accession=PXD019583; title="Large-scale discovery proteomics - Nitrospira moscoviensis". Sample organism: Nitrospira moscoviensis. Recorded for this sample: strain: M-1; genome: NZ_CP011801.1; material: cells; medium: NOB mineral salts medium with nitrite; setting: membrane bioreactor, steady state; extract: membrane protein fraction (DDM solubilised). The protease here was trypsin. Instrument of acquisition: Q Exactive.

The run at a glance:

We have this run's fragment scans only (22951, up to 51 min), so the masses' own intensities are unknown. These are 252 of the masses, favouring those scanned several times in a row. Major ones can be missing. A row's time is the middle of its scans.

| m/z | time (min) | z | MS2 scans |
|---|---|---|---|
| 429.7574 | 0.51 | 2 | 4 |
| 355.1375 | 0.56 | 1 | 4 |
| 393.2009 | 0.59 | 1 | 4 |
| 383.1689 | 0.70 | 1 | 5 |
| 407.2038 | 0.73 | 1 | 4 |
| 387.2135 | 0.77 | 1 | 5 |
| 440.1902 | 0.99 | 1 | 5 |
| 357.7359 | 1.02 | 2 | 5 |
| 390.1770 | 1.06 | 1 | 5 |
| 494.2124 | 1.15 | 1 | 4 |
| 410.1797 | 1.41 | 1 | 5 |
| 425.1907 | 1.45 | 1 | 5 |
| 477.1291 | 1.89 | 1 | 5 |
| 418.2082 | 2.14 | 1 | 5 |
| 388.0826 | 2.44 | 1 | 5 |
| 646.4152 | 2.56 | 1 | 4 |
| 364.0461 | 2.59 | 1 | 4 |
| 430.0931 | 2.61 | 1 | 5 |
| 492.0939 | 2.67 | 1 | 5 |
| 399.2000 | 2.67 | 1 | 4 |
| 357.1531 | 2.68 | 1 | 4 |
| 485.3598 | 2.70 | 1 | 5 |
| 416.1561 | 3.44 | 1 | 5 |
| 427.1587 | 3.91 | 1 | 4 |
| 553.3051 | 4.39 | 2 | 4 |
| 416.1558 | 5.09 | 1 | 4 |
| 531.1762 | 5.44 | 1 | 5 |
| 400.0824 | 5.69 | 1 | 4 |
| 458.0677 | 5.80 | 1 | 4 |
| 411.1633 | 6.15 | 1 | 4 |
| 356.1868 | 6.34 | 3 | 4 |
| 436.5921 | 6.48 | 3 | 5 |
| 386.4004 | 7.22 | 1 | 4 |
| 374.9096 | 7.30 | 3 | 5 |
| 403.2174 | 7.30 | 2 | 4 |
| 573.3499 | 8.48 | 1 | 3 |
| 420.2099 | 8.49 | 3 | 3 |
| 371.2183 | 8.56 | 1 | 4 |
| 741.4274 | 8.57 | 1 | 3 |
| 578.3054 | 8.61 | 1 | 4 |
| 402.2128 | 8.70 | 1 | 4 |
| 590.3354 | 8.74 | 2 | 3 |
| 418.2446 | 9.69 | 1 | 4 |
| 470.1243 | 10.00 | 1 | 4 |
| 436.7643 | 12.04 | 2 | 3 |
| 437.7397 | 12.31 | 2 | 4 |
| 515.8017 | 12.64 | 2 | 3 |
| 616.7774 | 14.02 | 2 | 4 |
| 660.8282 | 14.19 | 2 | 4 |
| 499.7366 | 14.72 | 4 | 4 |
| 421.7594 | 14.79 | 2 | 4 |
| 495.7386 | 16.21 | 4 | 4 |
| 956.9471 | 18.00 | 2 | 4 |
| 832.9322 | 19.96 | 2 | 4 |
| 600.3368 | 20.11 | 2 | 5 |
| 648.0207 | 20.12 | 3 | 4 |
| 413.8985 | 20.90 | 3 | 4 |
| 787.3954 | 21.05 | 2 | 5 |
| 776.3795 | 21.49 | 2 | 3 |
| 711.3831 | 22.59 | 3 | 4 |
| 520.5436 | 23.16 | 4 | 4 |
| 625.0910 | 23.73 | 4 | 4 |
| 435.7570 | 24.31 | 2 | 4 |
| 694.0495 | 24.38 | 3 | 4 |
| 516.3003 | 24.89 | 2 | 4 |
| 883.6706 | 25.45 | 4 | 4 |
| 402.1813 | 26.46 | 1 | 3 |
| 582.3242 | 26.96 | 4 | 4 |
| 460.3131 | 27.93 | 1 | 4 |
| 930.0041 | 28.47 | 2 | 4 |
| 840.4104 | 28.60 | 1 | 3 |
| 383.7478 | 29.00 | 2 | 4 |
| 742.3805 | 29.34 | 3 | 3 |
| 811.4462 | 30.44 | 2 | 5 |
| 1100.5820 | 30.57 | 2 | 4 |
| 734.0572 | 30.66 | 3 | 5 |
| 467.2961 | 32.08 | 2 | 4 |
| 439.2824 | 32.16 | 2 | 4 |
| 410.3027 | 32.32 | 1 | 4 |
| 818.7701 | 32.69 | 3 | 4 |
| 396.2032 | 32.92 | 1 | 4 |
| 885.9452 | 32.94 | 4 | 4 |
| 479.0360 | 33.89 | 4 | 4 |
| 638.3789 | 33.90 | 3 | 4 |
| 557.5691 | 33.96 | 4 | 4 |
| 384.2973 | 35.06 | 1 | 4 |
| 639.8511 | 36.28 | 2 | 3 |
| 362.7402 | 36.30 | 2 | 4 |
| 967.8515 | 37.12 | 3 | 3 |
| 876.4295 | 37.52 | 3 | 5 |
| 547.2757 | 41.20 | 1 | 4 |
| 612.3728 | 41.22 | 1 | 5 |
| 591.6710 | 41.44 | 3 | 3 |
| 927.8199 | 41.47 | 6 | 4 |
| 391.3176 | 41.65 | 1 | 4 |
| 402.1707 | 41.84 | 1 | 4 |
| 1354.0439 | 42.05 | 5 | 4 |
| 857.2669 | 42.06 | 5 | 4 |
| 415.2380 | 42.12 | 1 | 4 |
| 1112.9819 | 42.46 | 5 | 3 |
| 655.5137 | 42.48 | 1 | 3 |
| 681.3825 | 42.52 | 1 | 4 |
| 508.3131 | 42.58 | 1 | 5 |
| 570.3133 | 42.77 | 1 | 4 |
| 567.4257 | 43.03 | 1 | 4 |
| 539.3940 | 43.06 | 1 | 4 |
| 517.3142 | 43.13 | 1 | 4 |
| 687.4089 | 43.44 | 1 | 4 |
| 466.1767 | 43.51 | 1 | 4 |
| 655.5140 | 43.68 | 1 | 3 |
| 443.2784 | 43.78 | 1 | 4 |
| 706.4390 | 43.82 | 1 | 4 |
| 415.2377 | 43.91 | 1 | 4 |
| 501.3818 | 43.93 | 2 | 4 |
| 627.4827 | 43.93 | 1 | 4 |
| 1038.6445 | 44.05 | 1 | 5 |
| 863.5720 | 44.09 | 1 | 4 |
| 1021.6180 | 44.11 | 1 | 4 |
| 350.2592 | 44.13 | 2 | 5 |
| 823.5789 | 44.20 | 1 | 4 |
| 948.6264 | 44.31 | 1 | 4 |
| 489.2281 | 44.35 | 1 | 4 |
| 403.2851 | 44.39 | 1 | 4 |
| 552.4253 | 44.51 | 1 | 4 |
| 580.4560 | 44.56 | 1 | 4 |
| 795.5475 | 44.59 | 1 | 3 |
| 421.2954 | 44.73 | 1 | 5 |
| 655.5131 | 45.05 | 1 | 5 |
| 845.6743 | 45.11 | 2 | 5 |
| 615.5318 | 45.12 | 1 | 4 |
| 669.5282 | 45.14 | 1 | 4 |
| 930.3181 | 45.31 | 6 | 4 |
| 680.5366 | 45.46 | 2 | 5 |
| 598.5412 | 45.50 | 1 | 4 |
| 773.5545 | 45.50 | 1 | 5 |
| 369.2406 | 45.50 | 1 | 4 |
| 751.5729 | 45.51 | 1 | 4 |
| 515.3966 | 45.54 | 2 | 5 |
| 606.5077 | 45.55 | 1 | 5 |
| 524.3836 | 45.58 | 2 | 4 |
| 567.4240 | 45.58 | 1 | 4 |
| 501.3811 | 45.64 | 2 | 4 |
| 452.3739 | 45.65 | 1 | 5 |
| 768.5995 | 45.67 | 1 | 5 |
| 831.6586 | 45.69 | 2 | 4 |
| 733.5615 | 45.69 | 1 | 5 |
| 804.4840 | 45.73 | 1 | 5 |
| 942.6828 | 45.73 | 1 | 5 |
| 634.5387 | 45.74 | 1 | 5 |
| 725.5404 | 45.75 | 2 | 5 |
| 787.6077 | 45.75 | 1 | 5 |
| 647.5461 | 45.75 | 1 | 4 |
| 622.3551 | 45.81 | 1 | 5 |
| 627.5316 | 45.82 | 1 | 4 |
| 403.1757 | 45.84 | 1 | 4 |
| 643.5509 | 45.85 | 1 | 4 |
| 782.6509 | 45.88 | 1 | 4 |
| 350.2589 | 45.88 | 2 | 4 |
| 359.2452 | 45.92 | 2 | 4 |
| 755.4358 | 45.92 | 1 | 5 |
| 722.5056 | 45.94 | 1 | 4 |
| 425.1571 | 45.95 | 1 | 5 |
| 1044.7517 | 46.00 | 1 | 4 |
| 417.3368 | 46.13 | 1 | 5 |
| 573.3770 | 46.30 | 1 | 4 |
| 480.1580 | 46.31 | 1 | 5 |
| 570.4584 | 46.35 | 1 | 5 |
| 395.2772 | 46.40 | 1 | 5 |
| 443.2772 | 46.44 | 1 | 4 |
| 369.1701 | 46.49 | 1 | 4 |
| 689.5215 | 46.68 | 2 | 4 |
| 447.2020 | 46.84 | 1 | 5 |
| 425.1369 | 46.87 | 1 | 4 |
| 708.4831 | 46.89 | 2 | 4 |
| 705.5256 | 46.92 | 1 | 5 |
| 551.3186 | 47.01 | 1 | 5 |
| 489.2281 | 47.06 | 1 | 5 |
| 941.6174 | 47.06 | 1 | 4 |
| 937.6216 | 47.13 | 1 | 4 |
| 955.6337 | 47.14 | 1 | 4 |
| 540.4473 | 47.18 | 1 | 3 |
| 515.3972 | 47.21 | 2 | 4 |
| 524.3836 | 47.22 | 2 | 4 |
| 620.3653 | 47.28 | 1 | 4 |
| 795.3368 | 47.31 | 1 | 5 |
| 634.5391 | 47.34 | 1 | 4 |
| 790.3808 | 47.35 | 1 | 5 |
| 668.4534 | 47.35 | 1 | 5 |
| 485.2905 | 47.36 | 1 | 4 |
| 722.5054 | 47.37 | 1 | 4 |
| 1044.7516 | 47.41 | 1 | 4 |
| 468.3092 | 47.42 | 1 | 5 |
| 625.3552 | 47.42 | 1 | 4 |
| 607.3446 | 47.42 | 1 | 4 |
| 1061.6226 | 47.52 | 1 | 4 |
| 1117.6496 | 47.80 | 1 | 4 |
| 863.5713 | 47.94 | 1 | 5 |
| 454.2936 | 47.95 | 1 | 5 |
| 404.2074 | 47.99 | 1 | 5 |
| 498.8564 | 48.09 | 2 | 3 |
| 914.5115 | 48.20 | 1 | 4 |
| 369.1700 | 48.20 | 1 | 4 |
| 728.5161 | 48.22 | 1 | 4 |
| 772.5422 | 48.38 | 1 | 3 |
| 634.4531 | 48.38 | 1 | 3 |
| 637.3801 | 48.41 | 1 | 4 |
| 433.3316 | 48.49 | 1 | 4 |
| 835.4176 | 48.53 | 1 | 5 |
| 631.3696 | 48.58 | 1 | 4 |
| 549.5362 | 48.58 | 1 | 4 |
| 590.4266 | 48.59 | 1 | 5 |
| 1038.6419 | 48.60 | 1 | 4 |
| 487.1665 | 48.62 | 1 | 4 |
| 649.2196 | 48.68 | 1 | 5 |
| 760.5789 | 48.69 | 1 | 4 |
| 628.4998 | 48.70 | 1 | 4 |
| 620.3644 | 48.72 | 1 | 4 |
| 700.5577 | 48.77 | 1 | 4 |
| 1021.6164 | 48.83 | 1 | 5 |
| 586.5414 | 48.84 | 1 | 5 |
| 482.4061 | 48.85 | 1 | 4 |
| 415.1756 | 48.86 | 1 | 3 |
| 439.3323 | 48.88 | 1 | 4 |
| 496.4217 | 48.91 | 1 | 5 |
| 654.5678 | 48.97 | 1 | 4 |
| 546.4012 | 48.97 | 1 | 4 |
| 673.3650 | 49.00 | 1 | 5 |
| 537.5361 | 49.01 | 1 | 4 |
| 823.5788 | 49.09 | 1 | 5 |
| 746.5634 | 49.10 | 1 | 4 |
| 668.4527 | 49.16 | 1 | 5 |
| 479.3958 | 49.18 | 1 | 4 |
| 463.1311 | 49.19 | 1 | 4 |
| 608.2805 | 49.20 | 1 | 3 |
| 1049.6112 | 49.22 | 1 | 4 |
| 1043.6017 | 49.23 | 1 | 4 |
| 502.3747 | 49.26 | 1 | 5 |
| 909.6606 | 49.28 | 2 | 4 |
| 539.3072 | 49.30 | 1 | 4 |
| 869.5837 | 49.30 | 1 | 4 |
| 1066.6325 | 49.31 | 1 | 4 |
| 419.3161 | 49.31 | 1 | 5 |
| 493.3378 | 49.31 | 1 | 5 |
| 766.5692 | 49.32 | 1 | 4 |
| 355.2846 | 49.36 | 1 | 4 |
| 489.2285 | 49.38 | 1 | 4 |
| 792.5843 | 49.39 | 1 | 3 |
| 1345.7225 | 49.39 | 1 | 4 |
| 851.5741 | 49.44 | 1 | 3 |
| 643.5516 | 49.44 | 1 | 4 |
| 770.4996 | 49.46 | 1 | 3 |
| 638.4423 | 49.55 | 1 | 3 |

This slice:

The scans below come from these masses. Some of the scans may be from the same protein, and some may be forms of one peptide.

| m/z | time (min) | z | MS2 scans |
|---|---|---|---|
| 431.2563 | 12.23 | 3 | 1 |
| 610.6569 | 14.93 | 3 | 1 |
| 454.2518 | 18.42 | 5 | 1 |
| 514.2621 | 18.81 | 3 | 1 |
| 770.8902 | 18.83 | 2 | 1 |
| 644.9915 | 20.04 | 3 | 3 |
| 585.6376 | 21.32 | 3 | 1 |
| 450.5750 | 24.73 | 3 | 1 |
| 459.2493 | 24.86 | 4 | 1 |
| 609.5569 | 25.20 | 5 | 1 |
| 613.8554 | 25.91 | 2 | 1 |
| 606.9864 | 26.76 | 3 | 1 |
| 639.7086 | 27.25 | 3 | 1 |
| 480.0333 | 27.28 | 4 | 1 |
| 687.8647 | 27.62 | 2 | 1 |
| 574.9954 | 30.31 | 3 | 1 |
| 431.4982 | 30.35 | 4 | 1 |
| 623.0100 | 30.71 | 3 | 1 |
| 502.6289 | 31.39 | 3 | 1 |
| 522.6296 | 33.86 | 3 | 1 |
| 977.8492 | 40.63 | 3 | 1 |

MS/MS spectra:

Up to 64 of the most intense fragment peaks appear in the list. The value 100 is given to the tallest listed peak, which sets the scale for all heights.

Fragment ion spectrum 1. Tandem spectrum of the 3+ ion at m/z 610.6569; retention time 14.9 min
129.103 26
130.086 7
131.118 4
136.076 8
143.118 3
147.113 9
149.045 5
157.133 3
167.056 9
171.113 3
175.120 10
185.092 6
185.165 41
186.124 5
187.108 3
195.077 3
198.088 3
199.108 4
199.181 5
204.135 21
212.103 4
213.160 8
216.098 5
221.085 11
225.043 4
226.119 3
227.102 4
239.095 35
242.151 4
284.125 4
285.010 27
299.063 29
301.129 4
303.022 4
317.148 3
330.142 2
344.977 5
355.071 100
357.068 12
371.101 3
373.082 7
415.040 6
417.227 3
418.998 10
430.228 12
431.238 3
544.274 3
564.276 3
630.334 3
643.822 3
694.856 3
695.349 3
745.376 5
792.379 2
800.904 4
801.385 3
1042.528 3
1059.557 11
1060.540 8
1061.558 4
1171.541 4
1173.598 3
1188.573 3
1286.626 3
Peak labels: nothing assigned
Best candidate: unknown

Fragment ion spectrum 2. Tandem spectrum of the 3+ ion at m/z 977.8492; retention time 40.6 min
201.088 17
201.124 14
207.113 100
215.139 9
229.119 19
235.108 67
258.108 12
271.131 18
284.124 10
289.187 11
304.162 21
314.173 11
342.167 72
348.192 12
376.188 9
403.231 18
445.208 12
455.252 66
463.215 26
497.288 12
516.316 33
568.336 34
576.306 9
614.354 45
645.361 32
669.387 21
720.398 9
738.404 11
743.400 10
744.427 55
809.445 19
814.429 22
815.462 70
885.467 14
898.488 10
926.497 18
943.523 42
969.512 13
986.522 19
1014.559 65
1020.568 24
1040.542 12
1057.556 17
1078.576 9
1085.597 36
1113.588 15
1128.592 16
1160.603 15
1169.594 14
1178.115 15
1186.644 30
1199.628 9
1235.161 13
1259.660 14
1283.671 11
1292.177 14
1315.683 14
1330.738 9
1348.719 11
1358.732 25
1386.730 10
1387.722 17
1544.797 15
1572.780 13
Peak labels: 201.09 [internal-EA], 201.12 [internal-LD-CO], 207.11 [a2+], 229.12 [internal-LD], 235.11 [b2+], 258.11 [internal-GEA], 304.16 [y2+], 314.17 [y5-H2O++], 348.19 [b3+], 376.19 [internal-FLD], 403.23 [y3+], 445.21 [b4-H2O+], 463.22 [b4+], 516.32 [y4+], 576.31 [b5+], 645.36 [y5+], 744.43 [y6+], 815.46 [y7+], 926.50 [y8-NH3+], 943.52 [y8+], 1014.56 [y9+], 1020.57 [y19++], 1085.60 [y10+], 1113.59 [y21++], 1160.60 [b10+], 1178.12 [y22++], 1186.64 [y11+], 1259.66 [b11+], 1292.18 [y24++], 1315.68 [y12+], 1330.74 [a12+], 1348.72 [y25++], 1358.73 [b12+], 1386.73 [y13+], 1387.72 [y13+ 13C], 1544.80 [b14+], 1572.78 [y15+]
Best candidate: SFLDLEADLRVVGEAETAAQAVELVER at M+1
Assignment confidence: 99%

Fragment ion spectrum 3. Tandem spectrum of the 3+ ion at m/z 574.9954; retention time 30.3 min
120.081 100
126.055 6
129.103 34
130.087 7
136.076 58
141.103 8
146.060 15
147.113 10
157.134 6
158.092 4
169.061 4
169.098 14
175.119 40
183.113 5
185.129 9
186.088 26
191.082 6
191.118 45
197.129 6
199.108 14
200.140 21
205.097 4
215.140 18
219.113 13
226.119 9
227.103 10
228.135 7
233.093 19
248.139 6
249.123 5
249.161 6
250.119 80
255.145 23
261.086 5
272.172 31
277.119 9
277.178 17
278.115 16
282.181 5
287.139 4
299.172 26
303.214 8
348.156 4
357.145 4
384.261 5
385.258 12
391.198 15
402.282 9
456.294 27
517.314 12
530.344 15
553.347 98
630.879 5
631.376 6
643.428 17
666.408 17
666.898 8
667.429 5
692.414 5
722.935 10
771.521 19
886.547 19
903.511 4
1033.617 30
Peak labels: 120.08 [immonium F], 136.08 [immonium Y], 157.13 [internal-LA-CO], 158.09 [y1-NH3+], 175.12 [y1+], 185.13 [internal-LA], 186.09 [internal-AN], 200.14 [internal-NI-CO], 228.14 [internal-NI], 250.12 [a2+], 261.09 [b2-NH3+], 278.12 [b2+], 299.17 [internal-LAN], 303.21 [y2+], 385.26 [y3-NH3+], 391.20 [b3+], 402.28 [y3+], 517.31 [y8++], 530.34 [y4+], 630.88 [y10++], 631.38 [y10++ 13C], 643.43 [y5+], 722.94 [y12++], 771.52 [y6+], 886.55 [y7+], 1033.62 [y8+]
Best candidate: NYLANIFDKLQVKR at M+1
Assignment confidence: 98%

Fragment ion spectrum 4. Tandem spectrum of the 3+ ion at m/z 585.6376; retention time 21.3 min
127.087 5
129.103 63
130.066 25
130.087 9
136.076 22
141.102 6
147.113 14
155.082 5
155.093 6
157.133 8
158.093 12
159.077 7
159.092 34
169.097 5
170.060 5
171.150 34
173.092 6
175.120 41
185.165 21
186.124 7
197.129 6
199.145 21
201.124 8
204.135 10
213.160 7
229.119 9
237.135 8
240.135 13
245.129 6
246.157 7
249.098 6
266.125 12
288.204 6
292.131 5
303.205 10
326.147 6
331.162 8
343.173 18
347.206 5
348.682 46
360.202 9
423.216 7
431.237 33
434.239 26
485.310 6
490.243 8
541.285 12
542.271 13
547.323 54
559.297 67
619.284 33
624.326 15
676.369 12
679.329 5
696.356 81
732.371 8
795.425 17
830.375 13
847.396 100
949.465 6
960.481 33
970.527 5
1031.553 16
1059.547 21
Peak labels: 158.09 [y1-NH3+], 175.12 [y1+], 185.17 [internal-LV-CO], 201.12 [internal-LD-CO], 213.16 [internal-LV], 229.12 [internal-LD], 237.14 [internal-VH], 246.16 [y2+], 266.13 [internal-HQ], 326.15 [b3-NH3+], 343.17 [b3+], 348.68 [y6++], 360.20 [y3+], 431.24 [y4+], 490.24 [b4+], 542.27 [y5-NH3+], 559.30 [y5+], 619.28 [b5+], 624.33 [y11-H2O++], 679.33 [y6-NH3+], 696.36 [y6+], 732.37 [b6+], 795.43 [y7+], 830.38 [b7-NH3+], 847.40 [b7+], 960.48 [b8+], 1031.55 [a9+], 1059.55 [b9+]
Best candidate: RADFELDLVHQANAR
Assignment confidence: 99%

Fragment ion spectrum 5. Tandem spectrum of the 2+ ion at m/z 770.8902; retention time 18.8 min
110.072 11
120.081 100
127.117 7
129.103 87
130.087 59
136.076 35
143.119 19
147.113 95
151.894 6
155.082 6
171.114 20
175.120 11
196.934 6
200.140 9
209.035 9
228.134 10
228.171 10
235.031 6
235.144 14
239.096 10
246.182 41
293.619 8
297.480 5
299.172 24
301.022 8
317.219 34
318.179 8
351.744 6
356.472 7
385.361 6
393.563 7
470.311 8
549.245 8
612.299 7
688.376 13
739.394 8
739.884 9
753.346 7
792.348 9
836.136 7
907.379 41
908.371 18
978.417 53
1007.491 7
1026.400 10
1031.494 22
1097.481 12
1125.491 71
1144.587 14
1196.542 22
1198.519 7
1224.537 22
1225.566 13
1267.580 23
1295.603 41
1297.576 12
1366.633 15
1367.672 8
Peak labels: 120.08 [immonium F], 129.10 [y1-H2O+], 130.09 [y1-NH3+], 136.08 [immonium Y], 143.12 [internal-VA-CO], 147.11 [y1+], 171.11 [internal-VA], 228.17 [y2-H2O+], 235.14 [a2+], 246.18 [y2+], 317.22 [y3+], 318.18 [internal-AFV], 792.35 [b6+], 907.38 [b7+], 978.42 [b8+], 1007.49 [y9+], 1125.49 [b9+], 1224.54 [b10+], 1295.60 [b11+]
Best candidate: VYDREEDAFVAVK
Assignment confidence: 99%

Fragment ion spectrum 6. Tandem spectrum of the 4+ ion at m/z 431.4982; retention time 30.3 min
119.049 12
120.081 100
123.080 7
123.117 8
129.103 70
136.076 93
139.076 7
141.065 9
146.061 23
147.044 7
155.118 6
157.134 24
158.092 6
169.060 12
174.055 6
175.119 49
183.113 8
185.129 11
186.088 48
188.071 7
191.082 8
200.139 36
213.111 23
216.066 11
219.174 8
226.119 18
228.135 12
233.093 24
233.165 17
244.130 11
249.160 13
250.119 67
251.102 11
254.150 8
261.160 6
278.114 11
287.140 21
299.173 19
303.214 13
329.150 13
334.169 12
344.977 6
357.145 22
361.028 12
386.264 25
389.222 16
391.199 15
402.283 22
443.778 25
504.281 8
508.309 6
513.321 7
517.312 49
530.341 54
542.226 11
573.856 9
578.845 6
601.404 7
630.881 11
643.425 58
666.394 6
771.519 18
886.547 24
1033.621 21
Peak labels: 120.08 [immonium F], 136.08 [immonium Y], 157.13 [internal-LA-CO], 158.09 [y1-NH3+], 175.12 [y1+], 185.13 [internal-LA], 186.09 [internal-AN], 200.14 [internal-NI-CO], 228.14 [internal-NI], 233.17 [internal-IF-CO], 244.13 [internal-DK], 250.12 [a2+], 261.16 [internal-IF], 278.11 [b2+], 299.17 [internal-LAN], 303.21 [y2+], 386.26 [y6++], 391.20 [b3+], 402.28 [y3+], 443.78 [y7++], 504.28 [internal-IFDK], 508.31 [y8-H2O++], 517.31 [y8++], 530.34 [y4+], 573.86 [y9++], 630.88 [y10++], 643.43 [y5+], 666.39 [y11++], 771.52 [y6+], 886.55 [y7+], 1033.62 [y8+]
Best candidate: NYLANIFDKLQVKR at M+1
Assignment confidence: 99%

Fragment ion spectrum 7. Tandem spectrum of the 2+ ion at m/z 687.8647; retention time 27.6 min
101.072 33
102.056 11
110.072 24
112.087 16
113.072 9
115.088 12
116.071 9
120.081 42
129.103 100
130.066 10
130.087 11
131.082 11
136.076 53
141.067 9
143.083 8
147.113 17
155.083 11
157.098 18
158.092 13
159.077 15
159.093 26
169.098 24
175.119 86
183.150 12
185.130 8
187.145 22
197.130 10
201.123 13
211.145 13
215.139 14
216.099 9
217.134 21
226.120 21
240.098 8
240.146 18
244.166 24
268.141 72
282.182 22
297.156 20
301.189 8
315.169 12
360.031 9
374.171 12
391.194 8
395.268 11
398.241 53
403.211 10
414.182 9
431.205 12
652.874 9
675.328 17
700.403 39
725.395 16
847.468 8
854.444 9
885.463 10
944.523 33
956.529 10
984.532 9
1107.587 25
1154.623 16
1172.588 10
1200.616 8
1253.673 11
Peak labels: 101.07 [immonium Q], 102.06 [immonium E], 112.09 [immonium R-NH3], 120.08 [immonium F], 136.08 [immonium Y], 158.09 [y1-NH3+], 175.12 [y1+], 240.15 [a2+], 268.14 [b2+], 374.17 [y3-NH3+], 391.19 [y3+], 403.21 [a3+], 414.18 [b3-NH3+], 431.21 [b3+], 675.33 [b5+], 700.40 [y6+], 847.47 [y7+], 885.46 [b7+], 944.52 [y8+], 984.53 [b8+], 1107.59 [y9+], 1200.62 [b10+]
Best candidate: [-17.0265]-QRYPFPLVSER
Assignment confidence: 99%
Likely also present: GVSAVPALLVTAKEPNELPR, 3+, precursor 687.73. Ions: 157.10 [b2+], 315.17 [b4+], 725.40 [y6+], 854.44 [y7+], 1154.62 [y10+]

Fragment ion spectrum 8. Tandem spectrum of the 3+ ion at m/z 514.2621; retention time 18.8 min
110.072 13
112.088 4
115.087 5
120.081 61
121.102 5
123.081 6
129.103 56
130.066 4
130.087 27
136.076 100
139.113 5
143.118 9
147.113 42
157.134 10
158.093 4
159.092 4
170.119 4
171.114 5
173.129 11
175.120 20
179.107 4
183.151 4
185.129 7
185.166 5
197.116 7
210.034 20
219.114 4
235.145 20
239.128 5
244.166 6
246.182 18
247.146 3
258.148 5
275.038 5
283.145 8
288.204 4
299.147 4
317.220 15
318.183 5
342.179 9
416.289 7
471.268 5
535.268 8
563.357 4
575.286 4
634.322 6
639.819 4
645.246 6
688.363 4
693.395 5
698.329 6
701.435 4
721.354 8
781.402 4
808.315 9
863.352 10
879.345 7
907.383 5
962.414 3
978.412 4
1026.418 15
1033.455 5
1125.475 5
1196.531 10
The same neutral mass as scan 5, at another charge and at about the same time. Recurring here: that scan's b7+, b8+, y1+, y2+ and y3+.
Peak labels: 112.09 [immonium R-NH3], 120.08 [immonium F], 129.10 [y1-H2O+], 130.09 [y1-NH3+], 136.08 [immonium Y], 143.12 [internal-VA-CO], 147.11 [y1+], 171.11 [internal-VA], 219.11 [internal-AF], 235.15 [a2+], 246.18 [y2+], 247.15 [internal-FV], 317.22 [y3+], 318.18 [internal-AFV], 416.29 [y4+], 563.36 [y5+], 639.82 [y11++], 721.35 [y12++], 907.38 [b7+], 978.41 [b8+]
Best candidate: VYDREEDAFVAVK
Assignment confidence: 99%

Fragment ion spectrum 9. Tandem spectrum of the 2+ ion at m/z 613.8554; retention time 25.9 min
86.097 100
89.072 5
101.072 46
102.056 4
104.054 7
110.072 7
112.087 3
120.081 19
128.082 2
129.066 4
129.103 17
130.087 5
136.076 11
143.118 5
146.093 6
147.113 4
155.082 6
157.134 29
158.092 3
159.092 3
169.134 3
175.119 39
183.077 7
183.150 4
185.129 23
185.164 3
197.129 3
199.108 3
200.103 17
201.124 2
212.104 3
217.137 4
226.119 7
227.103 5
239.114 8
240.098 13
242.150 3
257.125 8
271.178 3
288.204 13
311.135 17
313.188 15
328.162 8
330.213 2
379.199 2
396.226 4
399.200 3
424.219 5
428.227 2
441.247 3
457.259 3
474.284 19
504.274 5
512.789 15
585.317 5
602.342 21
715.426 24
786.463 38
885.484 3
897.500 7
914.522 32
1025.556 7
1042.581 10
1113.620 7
Peak labels: 86.10 [immonium L/I], 101.07 [immonium Q], 112.09 [immonium R-NH3], 157.13 [a2+], 158.09 [y1-NH3+], 159.09 [immonium W], 175.12 [y1+], 185.13 [b2+], 200.10 [internal-AQ], 242.15 [internal-LQ], 257.13 [internal-QQ], 271.18 [y2-NH3+], 288.20 [y2+], 313.19 [b3+], 328.16 [internal-AQQ], 399.20 [internal-AQQA], 424.22 [b4-NH3+], 428.23 [internal-LQW], 441.25 [b4+], 457.26 [y3-NH3+], 474.28 [y3+], 585.32 [y4-NH3+], 602.34 [y4+], 715.43 [y5+], 786.46 [y6+], 897.50 [y7-NH3+], 914.52 [y7+], 1025.56 [y8-NH3+], 1042.58 [y8+], 1113.62 [y9+]
Best candidate: IAQQALQWIR
Assignment confidence: 99%

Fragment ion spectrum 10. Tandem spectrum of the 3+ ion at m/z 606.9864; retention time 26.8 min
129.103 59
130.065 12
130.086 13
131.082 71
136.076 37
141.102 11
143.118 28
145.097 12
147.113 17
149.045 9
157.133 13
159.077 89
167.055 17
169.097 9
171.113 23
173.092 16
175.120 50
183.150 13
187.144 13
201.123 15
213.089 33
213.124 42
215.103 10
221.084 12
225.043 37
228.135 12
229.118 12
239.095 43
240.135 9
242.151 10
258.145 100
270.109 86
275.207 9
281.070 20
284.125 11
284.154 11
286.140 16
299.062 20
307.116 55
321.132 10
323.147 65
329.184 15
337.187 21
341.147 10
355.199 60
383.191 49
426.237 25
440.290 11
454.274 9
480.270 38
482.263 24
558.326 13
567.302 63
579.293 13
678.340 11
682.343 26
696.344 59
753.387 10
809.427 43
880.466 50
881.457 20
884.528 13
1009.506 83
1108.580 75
Peak labels: 131.08 [a2+], 141.10 [internal-AP-CO], 143.12 [internal-AV-CO], 159.08 [b2+], 169.10 [internal-AP], 171.11 [internal-AV], 175.12 [y1+], 201.12 [internal-VE-CO], 213.09 [internal-PD], 229.12 [internal-VE], 240.14 [b3-H2O+], 242.15 [internal-AVA], 258.15 [b3+], 270.11 [internal-PDG], 284.13 [internal-APD], 284.15 [y5++], 286.14 [internal-DGI], 329.18 [b4+], 341.15 [internal-APDG], 383.19 [internal-VAPD], 426.24 [b5+], 480.27 [y4+], 482.26 [internal-PDGIV], 567.30 [y5+], 678.34 [y6-H2O+], 696.34 [y6+], 809.43 [y7+], 880.47 [y8+], 1009.51 [y9+], 1108.58 [y10+]
Best candidate: SAVAPDGIVEAIESPAHR
Assignment confidence: 99%

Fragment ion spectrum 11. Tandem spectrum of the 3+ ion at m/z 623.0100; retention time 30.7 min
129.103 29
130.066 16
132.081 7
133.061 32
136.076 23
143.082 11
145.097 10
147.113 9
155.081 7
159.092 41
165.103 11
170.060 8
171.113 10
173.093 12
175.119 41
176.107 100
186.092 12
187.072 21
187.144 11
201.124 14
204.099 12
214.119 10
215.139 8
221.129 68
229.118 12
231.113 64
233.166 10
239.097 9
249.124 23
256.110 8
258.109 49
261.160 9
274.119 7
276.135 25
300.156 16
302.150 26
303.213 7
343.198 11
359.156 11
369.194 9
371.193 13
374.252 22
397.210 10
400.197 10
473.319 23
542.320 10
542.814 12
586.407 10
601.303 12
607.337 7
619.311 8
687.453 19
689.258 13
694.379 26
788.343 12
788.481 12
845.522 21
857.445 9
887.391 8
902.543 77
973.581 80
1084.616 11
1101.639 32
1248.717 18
Peak labels: 143.08 [internal-AA], 145.10 [internal-TA-CO], 155.08 [internal-TA-H2O], 171.11 [internal-VA], 173.09 [internal-TA], 175.12 [y1+], 187.07 [internal-AD], 187.14 [internal-TL-CO], 201.12 [internal-DL-CO], 215.14 [internal-TL], 221.13 [a2+], 229.12 [internal-DL], 231.11 [b2-H2O+], 233.17 [internal-LF-CO], 249.12 [b2+], 258.11 [internal-AAD], 261.16 [internal-LF], 276.14 [internal-FQ], 300.16 [internal-ADL], 302.15 [b3-H2O+], 303.21 [y2+], 359.16 [internal-TAAD], 371.19 [internal-AADL], 374.25 [y3+], 473.32 [y4+], 542.32 [y11-H2O++], 542.81 [y11-NH3++], 586.41 [y5+], 601.30 [b6-H2O+], 619.31 [b6+], 687.45 [y6+], 845.52 [y8+], 902.54 [y9+], 973.58 [y10+], 1084.62 [y11-NH3+], 1101.64 [y11+], 1248.72 [y12+]
Best candidate: FTAADLFQAGGTTLVAKR
Assignment confidence: 99%

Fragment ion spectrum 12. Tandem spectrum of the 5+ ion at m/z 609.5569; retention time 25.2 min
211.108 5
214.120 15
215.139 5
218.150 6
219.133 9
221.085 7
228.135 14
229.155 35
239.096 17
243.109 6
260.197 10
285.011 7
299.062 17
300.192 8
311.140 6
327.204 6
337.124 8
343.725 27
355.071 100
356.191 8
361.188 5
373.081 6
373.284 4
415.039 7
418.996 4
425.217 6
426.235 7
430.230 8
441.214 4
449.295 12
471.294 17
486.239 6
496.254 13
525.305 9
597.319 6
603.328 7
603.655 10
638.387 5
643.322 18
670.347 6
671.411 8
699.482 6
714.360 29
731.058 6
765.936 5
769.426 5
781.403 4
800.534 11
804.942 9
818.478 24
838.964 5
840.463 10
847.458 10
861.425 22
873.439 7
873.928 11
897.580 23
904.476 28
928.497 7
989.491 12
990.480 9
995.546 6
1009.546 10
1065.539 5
Peak labels: 260.20 [y2+], 373.28 [y3+], 449.30 [y9++], 603.33 [b16+++], 699.48 [y7+], 800.53 [y8+], 847.46 [b15++], 897.58 [y9+], 904.48 [b16++], 1009.55 [b18++]
Best candidate: DAKERDGQQVLRPLSNPIKPTGGLVILK at M+1
Assignment confidence: 90%

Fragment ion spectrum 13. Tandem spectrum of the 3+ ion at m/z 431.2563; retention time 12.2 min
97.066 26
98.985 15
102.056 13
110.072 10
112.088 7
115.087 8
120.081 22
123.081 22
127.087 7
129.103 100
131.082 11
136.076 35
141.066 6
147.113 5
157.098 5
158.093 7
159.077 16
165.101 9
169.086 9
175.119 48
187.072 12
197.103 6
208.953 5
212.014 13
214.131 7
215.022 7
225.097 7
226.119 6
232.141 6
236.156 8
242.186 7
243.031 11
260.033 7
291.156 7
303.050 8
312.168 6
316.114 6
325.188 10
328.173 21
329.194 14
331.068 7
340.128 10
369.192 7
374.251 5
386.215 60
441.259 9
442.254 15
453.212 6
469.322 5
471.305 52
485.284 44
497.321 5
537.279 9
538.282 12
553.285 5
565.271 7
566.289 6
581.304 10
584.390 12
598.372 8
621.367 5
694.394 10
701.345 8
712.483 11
Peak labels: 110.07 [immonium H], 112.09 [immonium R-NH3], 158.09 [y1-NH3+], 165.10 [y3++], 175.12 [y1+], 214.13 [y2-H2O+], 232.14 [y2+], 242.19 [b2+], 291.16 [b5++], 312.17 [y3-NH3+], 329.19 [y3+], 340.13 [internal-SHD], 369.19 [y4-NH3+], 386.22 [y4+], 453.21 [internal-SHDL], 485.28 [y5+], 581.30 [b5+], 598.37 [y6+], 694.39 [b6+]
Best candidate: LKSHDLLVGPGR
Assignment confidence: 98%

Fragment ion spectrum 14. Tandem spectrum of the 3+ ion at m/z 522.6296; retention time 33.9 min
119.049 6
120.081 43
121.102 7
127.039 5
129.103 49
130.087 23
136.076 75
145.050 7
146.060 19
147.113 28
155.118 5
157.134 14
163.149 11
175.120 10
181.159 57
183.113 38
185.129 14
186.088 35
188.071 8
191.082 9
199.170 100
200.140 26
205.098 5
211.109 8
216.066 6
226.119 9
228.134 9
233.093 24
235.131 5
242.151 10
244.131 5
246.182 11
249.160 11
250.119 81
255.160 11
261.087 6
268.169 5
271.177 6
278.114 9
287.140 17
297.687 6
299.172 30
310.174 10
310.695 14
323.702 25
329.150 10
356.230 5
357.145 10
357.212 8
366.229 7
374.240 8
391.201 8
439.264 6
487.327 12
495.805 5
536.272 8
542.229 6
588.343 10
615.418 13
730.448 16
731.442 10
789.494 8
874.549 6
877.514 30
Peak labels: 120.08 [immonium F], 129.10 [y1-H2O+], 130.09 [y1-NH3+], 136.08 [immonium Y], 147.11 [y1+], 246.18 [y2+], 250.12 [a2+], 261.09 [b2-NH3+], 278.11 [b2+], 299.17 [internal-LAN], 356.23 [y3-H2O+], 357.21 [y3-NH3+], 374.24 [y3+], 391.20 [b3+], 439.26 [y7++], 487.33 [y4+], 495.81 [y8++], 588.34 [y10++], 615.42 [y5+], 730.45 [y6+], 877.51 [y7+]
Best candidate: NYLANIFDKLQVK
Assignment confidence: 99%

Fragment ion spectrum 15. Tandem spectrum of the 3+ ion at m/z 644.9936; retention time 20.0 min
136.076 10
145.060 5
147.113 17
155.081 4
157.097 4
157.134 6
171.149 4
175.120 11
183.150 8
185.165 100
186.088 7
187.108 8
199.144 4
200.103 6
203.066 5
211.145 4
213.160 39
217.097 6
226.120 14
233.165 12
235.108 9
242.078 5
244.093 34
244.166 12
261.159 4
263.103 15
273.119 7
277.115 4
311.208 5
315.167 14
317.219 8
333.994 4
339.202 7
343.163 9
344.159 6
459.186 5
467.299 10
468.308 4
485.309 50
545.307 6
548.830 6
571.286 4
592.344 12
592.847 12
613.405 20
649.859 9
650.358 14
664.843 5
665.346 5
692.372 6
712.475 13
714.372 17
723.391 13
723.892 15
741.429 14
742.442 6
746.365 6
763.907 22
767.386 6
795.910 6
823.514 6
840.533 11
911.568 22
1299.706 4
Peak labels: 136.08 [immonium Y], 175.12 [y1+], 244.09 [b3+], 315.17 [a4+], 343.16 [b4+], 714.37 [y14-CH4SO++], 746.37 [y14++], 763.91 [y15-CH4SO++], 767.39 [y9-CH4SO+], 795.91 [y15++]
Best candidate: AGDVVVIRYEGPSGGPGM[+15.9949]R
Assignment confidence: 60%
Not ruled out: none of these (40%)

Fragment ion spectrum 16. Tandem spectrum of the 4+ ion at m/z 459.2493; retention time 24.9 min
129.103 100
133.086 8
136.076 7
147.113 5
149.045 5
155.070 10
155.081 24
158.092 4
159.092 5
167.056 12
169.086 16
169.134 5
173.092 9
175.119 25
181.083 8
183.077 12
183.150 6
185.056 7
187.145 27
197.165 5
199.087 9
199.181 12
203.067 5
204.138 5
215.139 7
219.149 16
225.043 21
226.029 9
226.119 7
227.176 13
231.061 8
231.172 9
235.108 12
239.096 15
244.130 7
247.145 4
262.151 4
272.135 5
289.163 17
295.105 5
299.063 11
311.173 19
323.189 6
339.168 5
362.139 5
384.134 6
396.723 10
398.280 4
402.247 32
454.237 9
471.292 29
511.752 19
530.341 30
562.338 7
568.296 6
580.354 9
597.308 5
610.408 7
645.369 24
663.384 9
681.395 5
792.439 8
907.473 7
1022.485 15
Peak labels: 158.09 [y1-NH3+], 173.09 [a2+], 175.12 [y1+], 183.08 [b2-H2O+], 272.14 [y2-NH3+], 289.16 [y2+], 323.19 [y5++], 339.17 [b4-H2O+], 396.72 [y6++], 398.28 [internal-GVKL], 402.25 [y3+], 454.24 [y7++], 511.75 [y8++], 530.34 [y4+], 568.30 [y9++], 645.37 [y5+], 681.40 [b7-H2O+], 792.44 [y6+], 907.47 [y7+], 1022.49 [y8+]
Best candidate: EAGVKLTIDDFDKINR
Assignment confidence: 99%

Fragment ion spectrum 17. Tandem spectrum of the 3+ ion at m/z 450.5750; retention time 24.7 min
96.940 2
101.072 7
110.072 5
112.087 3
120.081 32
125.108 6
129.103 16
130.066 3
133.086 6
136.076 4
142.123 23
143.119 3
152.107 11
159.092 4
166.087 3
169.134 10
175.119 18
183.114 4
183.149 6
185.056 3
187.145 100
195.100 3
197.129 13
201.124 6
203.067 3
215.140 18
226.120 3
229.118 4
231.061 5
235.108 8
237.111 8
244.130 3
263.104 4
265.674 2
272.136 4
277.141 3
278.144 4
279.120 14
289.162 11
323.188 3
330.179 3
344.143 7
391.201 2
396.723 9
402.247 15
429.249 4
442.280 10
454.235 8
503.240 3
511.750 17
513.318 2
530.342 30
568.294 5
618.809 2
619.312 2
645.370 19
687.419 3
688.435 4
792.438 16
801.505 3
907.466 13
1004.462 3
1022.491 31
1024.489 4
Relative to scan 16, this peptide measures about 484.26 Da lighter. Shared peaks include scan 16's y5++, y6+, y6++, y7+, y7++, y8+, y8++ and y9++.
Peak labels: 112.09 [immonium R-NH3], 120.08 [immonium F], 175.12 [y1+], 187.15 [a2+], 197.13 [b2-H2O+], 201.12 [internal-ID-CO], 203.07 [internal-DD-CO], 215.14 [b2+], 229.12 [internal-ID], 231.06 [internal-DD], 235.11 [internal-DF-CO], 244.13 [internal-DK], 263.10 [internal-DF], 265.67 [y4++], 272.14 [y2-NH3+], 289.16 [y2+], 323.19 [y5++], 344.14 [internal-IDD], 391.20 [internal-FDK], 396.72 [y6++], 402.25 [y3+], 454.24 [y7++], 503.24 [y8-NH3++], 511.75 [y8++], 513.32 [y4-NH3+], 530.34 [y4+], 568.29 [y9++], 618.81 [y10++], 619.31 [y10++ 13C], 645.37 [y5+], 792.44 [y6+], 907.47 [y7+], 1022.49 [y8+]
Best candidate: LTIDDFDKINR
Assignment confidence: 99%

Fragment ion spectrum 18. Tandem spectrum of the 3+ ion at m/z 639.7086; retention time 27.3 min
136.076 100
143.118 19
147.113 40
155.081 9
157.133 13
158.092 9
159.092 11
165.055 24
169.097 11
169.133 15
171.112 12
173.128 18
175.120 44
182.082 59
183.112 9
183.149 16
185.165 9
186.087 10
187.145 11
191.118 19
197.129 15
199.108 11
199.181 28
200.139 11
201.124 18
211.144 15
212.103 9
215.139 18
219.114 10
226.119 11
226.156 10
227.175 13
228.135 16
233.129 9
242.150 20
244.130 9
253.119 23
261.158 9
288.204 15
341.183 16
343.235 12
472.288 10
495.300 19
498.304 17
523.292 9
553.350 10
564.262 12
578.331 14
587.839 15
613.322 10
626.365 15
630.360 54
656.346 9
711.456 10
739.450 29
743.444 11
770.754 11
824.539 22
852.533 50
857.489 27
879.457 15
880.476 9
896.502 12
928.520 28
Peak labels: 158.09 [y1-NH3+], 175.12 [y1+], 242.15 [internal-AGL], 495.30 [b9++], 498.30 [b4+], 587.84 [b11++], 626.37 [b6+], 630.36 [y6+], 711.46 [a7+], 739.45 [b7+], 743.44 [y7+], 824.54 [a8+], 852.53 [b8+], 857.49 [y8+], 928.52 [y9+]
Best candidate: RLLDAGLLHANLPTVTGR
Assignment confidence: 99%

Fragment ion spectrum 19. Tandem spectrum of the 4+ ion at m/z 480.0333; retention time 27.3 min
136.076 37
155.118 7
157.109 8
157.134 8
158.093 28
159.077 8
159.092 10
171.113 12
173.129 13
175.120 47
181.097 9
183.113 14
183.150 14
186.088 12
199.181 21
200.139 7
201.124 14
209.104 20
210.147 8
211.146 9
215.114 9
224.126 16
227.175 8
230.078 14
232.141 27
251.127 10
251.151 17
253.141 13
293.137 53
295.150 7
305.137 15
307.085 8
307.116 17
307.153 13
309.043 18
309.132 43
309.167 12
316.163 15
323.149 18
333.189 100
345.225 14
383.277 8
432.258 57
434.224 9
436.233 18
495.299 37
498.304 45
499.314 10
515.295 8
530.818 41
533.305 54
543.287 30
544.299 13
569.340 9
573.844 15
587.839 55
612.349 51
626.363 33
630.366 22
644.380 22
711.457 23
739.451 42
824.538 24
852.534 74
Same neutral mass as scan 18, at another charge and at about the same time. The peaks in common include that scan's b4+, b6+, b7+, b8+, b9++, b11++ and y1+.
Peak labels: 157.11 [y1-H2O+], 158.09 [y1-NH3+], 159.08 [internal-TG], 171.11 [internal-GL], 173.13 [internal-TV-CO], 175.12 [y1+], 183.11 [internal-TV-H2O], 183.15 [internal-LP-CO], 186.09 [internal-AN], 199.18 [internal-LL-CO], 201.12 [internal-TV], 209.10 [internal-HA], 211.15 [internal-LP], 215.11 [y2-NH3+], 227.18 [internal-LL], 232.14 [y2+], 251.15 [internal-LH], 316.16 [y3-NH3+], 323.15 [internal-HAN], 333.19 [y3+], 383.28 [b3+], 432.26 [y4+], 436.23 [internal-LHAN], 495.30 [b9++], 498.30 [b4+], 515.30 [y5-H2O+], 530.82 [b10++], 533.31 [y5+], 569.34 [b5+], 587.84 [b11++], 612.35 [y6-H2O+], 626.36 [b6+], 644.38 [b12++], 711.46 [a7+], 739.45 [b7+], 824.54 [a8+], 852.53 [b8+]
Best candidate: RLLDAGLLHANLPTVTGR
Assignment confidence: 99%

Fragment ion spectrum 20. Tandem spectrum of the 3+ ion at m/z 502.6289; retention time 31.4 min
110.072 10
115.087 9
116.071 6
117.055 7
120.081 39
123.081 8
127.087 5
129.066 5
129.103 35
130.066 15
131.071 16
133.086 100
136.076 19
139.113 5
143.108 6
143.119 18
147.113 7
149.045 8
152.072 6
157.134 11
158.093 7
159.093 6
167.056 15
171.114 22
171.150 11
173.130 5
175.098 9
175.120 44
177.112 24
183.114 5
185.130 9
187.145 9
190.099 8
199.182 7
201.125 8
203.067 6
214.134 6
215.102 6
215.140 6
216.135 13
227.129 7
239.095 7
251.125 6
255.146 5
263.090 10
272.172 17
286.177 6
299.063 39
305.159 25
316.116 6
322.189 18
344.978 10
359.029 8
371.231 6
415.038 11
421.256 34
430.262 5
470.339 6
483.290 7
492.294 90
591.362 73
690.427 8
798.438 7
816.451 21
Peak labels: 120.08 [immonium F], 158.09 [y1-NH3+], 159.09 [b3++], 175.12 [y1+], 216.14 [b2+], 286.18 [internal-TIA], 305.16 [y2-NH3+], 322.19 [y2+], 421.26 [y3+], 430.26 [b4+], 483.29 [b5-H2O+], 492.29 [y4+], 591.36 [y5+], 690.43 [y6+], 798.44 [b8-H2O+], 816.45 [b8+]
Best candidate: SKTIALSDVVAVFR
Assignment confidence: 99%

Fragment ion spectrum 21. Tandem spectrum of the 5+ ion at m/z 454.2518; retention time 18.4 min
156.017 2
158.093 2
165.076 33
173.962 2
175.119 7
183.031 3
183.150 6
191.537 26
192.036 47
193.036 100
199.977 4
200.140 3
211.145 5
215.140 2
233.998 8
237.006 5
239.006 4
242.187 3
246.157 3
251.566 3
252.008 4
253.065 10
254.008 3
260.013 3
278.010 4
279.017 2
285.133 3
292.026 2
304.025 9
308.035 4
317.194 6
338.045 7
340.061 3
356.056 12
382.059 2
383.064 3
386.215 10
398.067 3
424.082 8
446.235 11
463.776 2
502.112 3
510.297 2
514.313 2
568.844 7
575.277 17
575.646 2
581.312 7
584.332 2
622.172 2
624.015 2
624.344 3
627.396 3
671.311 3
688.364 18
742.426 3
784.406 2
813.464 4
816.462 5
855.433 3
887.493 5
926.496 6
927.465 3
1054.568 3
Peak labels: nothing assigned
Best candidate: unknown

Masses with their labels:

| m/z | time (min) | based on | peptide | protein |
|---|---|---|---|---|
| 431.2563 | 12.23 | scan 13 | LKSHDLLVGPGR | ilvD |
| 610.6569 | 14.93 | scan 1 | unlabelled | - |
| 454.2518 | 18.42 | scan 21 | unlabelled | - |
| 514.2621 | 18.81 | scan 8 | VYDREEDAFVAVK | ilvD |
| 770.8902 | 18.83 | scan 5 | VYDREEDAFVAVK | ilvD |
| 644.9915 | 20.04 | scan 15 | AGDVVVIRYEGPSGGPGM[+15.9949]R (uncertain) | ilvD, if the peptide is right |
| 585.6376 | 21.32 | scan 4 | RADFELDLVHQANAR | gamma-glutamyl-gamma-aminobutyrate hydrolase (A0A0K2G6R9) |
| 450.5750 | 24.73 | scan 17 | LTIDDFDKINR | ilvD |
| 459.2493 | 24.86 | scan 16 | EAGVKLTIDDFDKINR | ilvD |
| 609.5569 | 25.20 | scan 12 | DAKERDGQQVLRPLSNPIKPTGGLVILK at M+1 | ilvD |
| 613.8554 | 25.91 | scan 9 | IAQQALQWIR | devR |
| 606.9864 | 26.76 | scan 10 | SAVAPDGIVEAIESPAHR | gamma-glutamyl-gamma-aminobutyrate hydrolase (A0A0K2G6R9) |
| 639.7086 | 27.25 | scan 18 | RLLDAGLLHANLPTVTGR | ilvD |
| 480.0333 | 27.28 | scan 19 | RLLDAGLLHANLPTVTGR | ilvD |
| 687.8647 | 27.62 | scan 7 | [-17.0265]-QRYPFPLVSER | gamma-glutamyl-gamma-aminobutyrate hydrolase (A0A0K2G6R9) |
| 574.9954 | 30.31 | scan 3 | NYLANIFDKLQVKR at M+1 | devR |
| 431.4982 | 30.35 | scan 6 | NYLANIFDKLQVKR at M+1 | devR |
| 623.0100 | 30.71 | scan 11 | FTAADLFQAGGTTLVAKR | ilvD |
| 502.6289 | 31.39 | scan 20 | SKTIALSDVVAVFR | Uncharacterized protein (A0A0K2GC07) |
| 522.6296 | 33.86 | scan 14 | NYLANIFDKLQVK | devR |
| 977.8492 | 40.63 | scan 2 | SFLDLEADLRVVGEAETAAQAVELVER at M+1 | devR |

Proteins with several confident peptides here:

- Scans 2, 3, 6, 9 and 14: 4 peptides of Transcriptional regulatory protein DevR (DosR) (devR, A0A0K2G7Q0). These scans cover residues 23-49, 133-142 and 190-203 of its 224 residues.
- Scans 4, 7 and 10: 3 peptides of gamma-glutamyl-gamma-aminobutyrate hydrolase (NITMOv2_0185, A0A0K2G6R9). These scans cover residues 83-108 and 194-211 of its 246 residues.
- Scans 5, 8, 11, 12, 13, 16, 17, 18 and 19: 7 peptides of Dihydroxy-acid dehydratase (ilvD, A0A0K2GGT9). These scans cover residues 7-18, 286-301, 315-349, 357-384 and 410-422 of its 557 residues. Scan 15 may belong here too.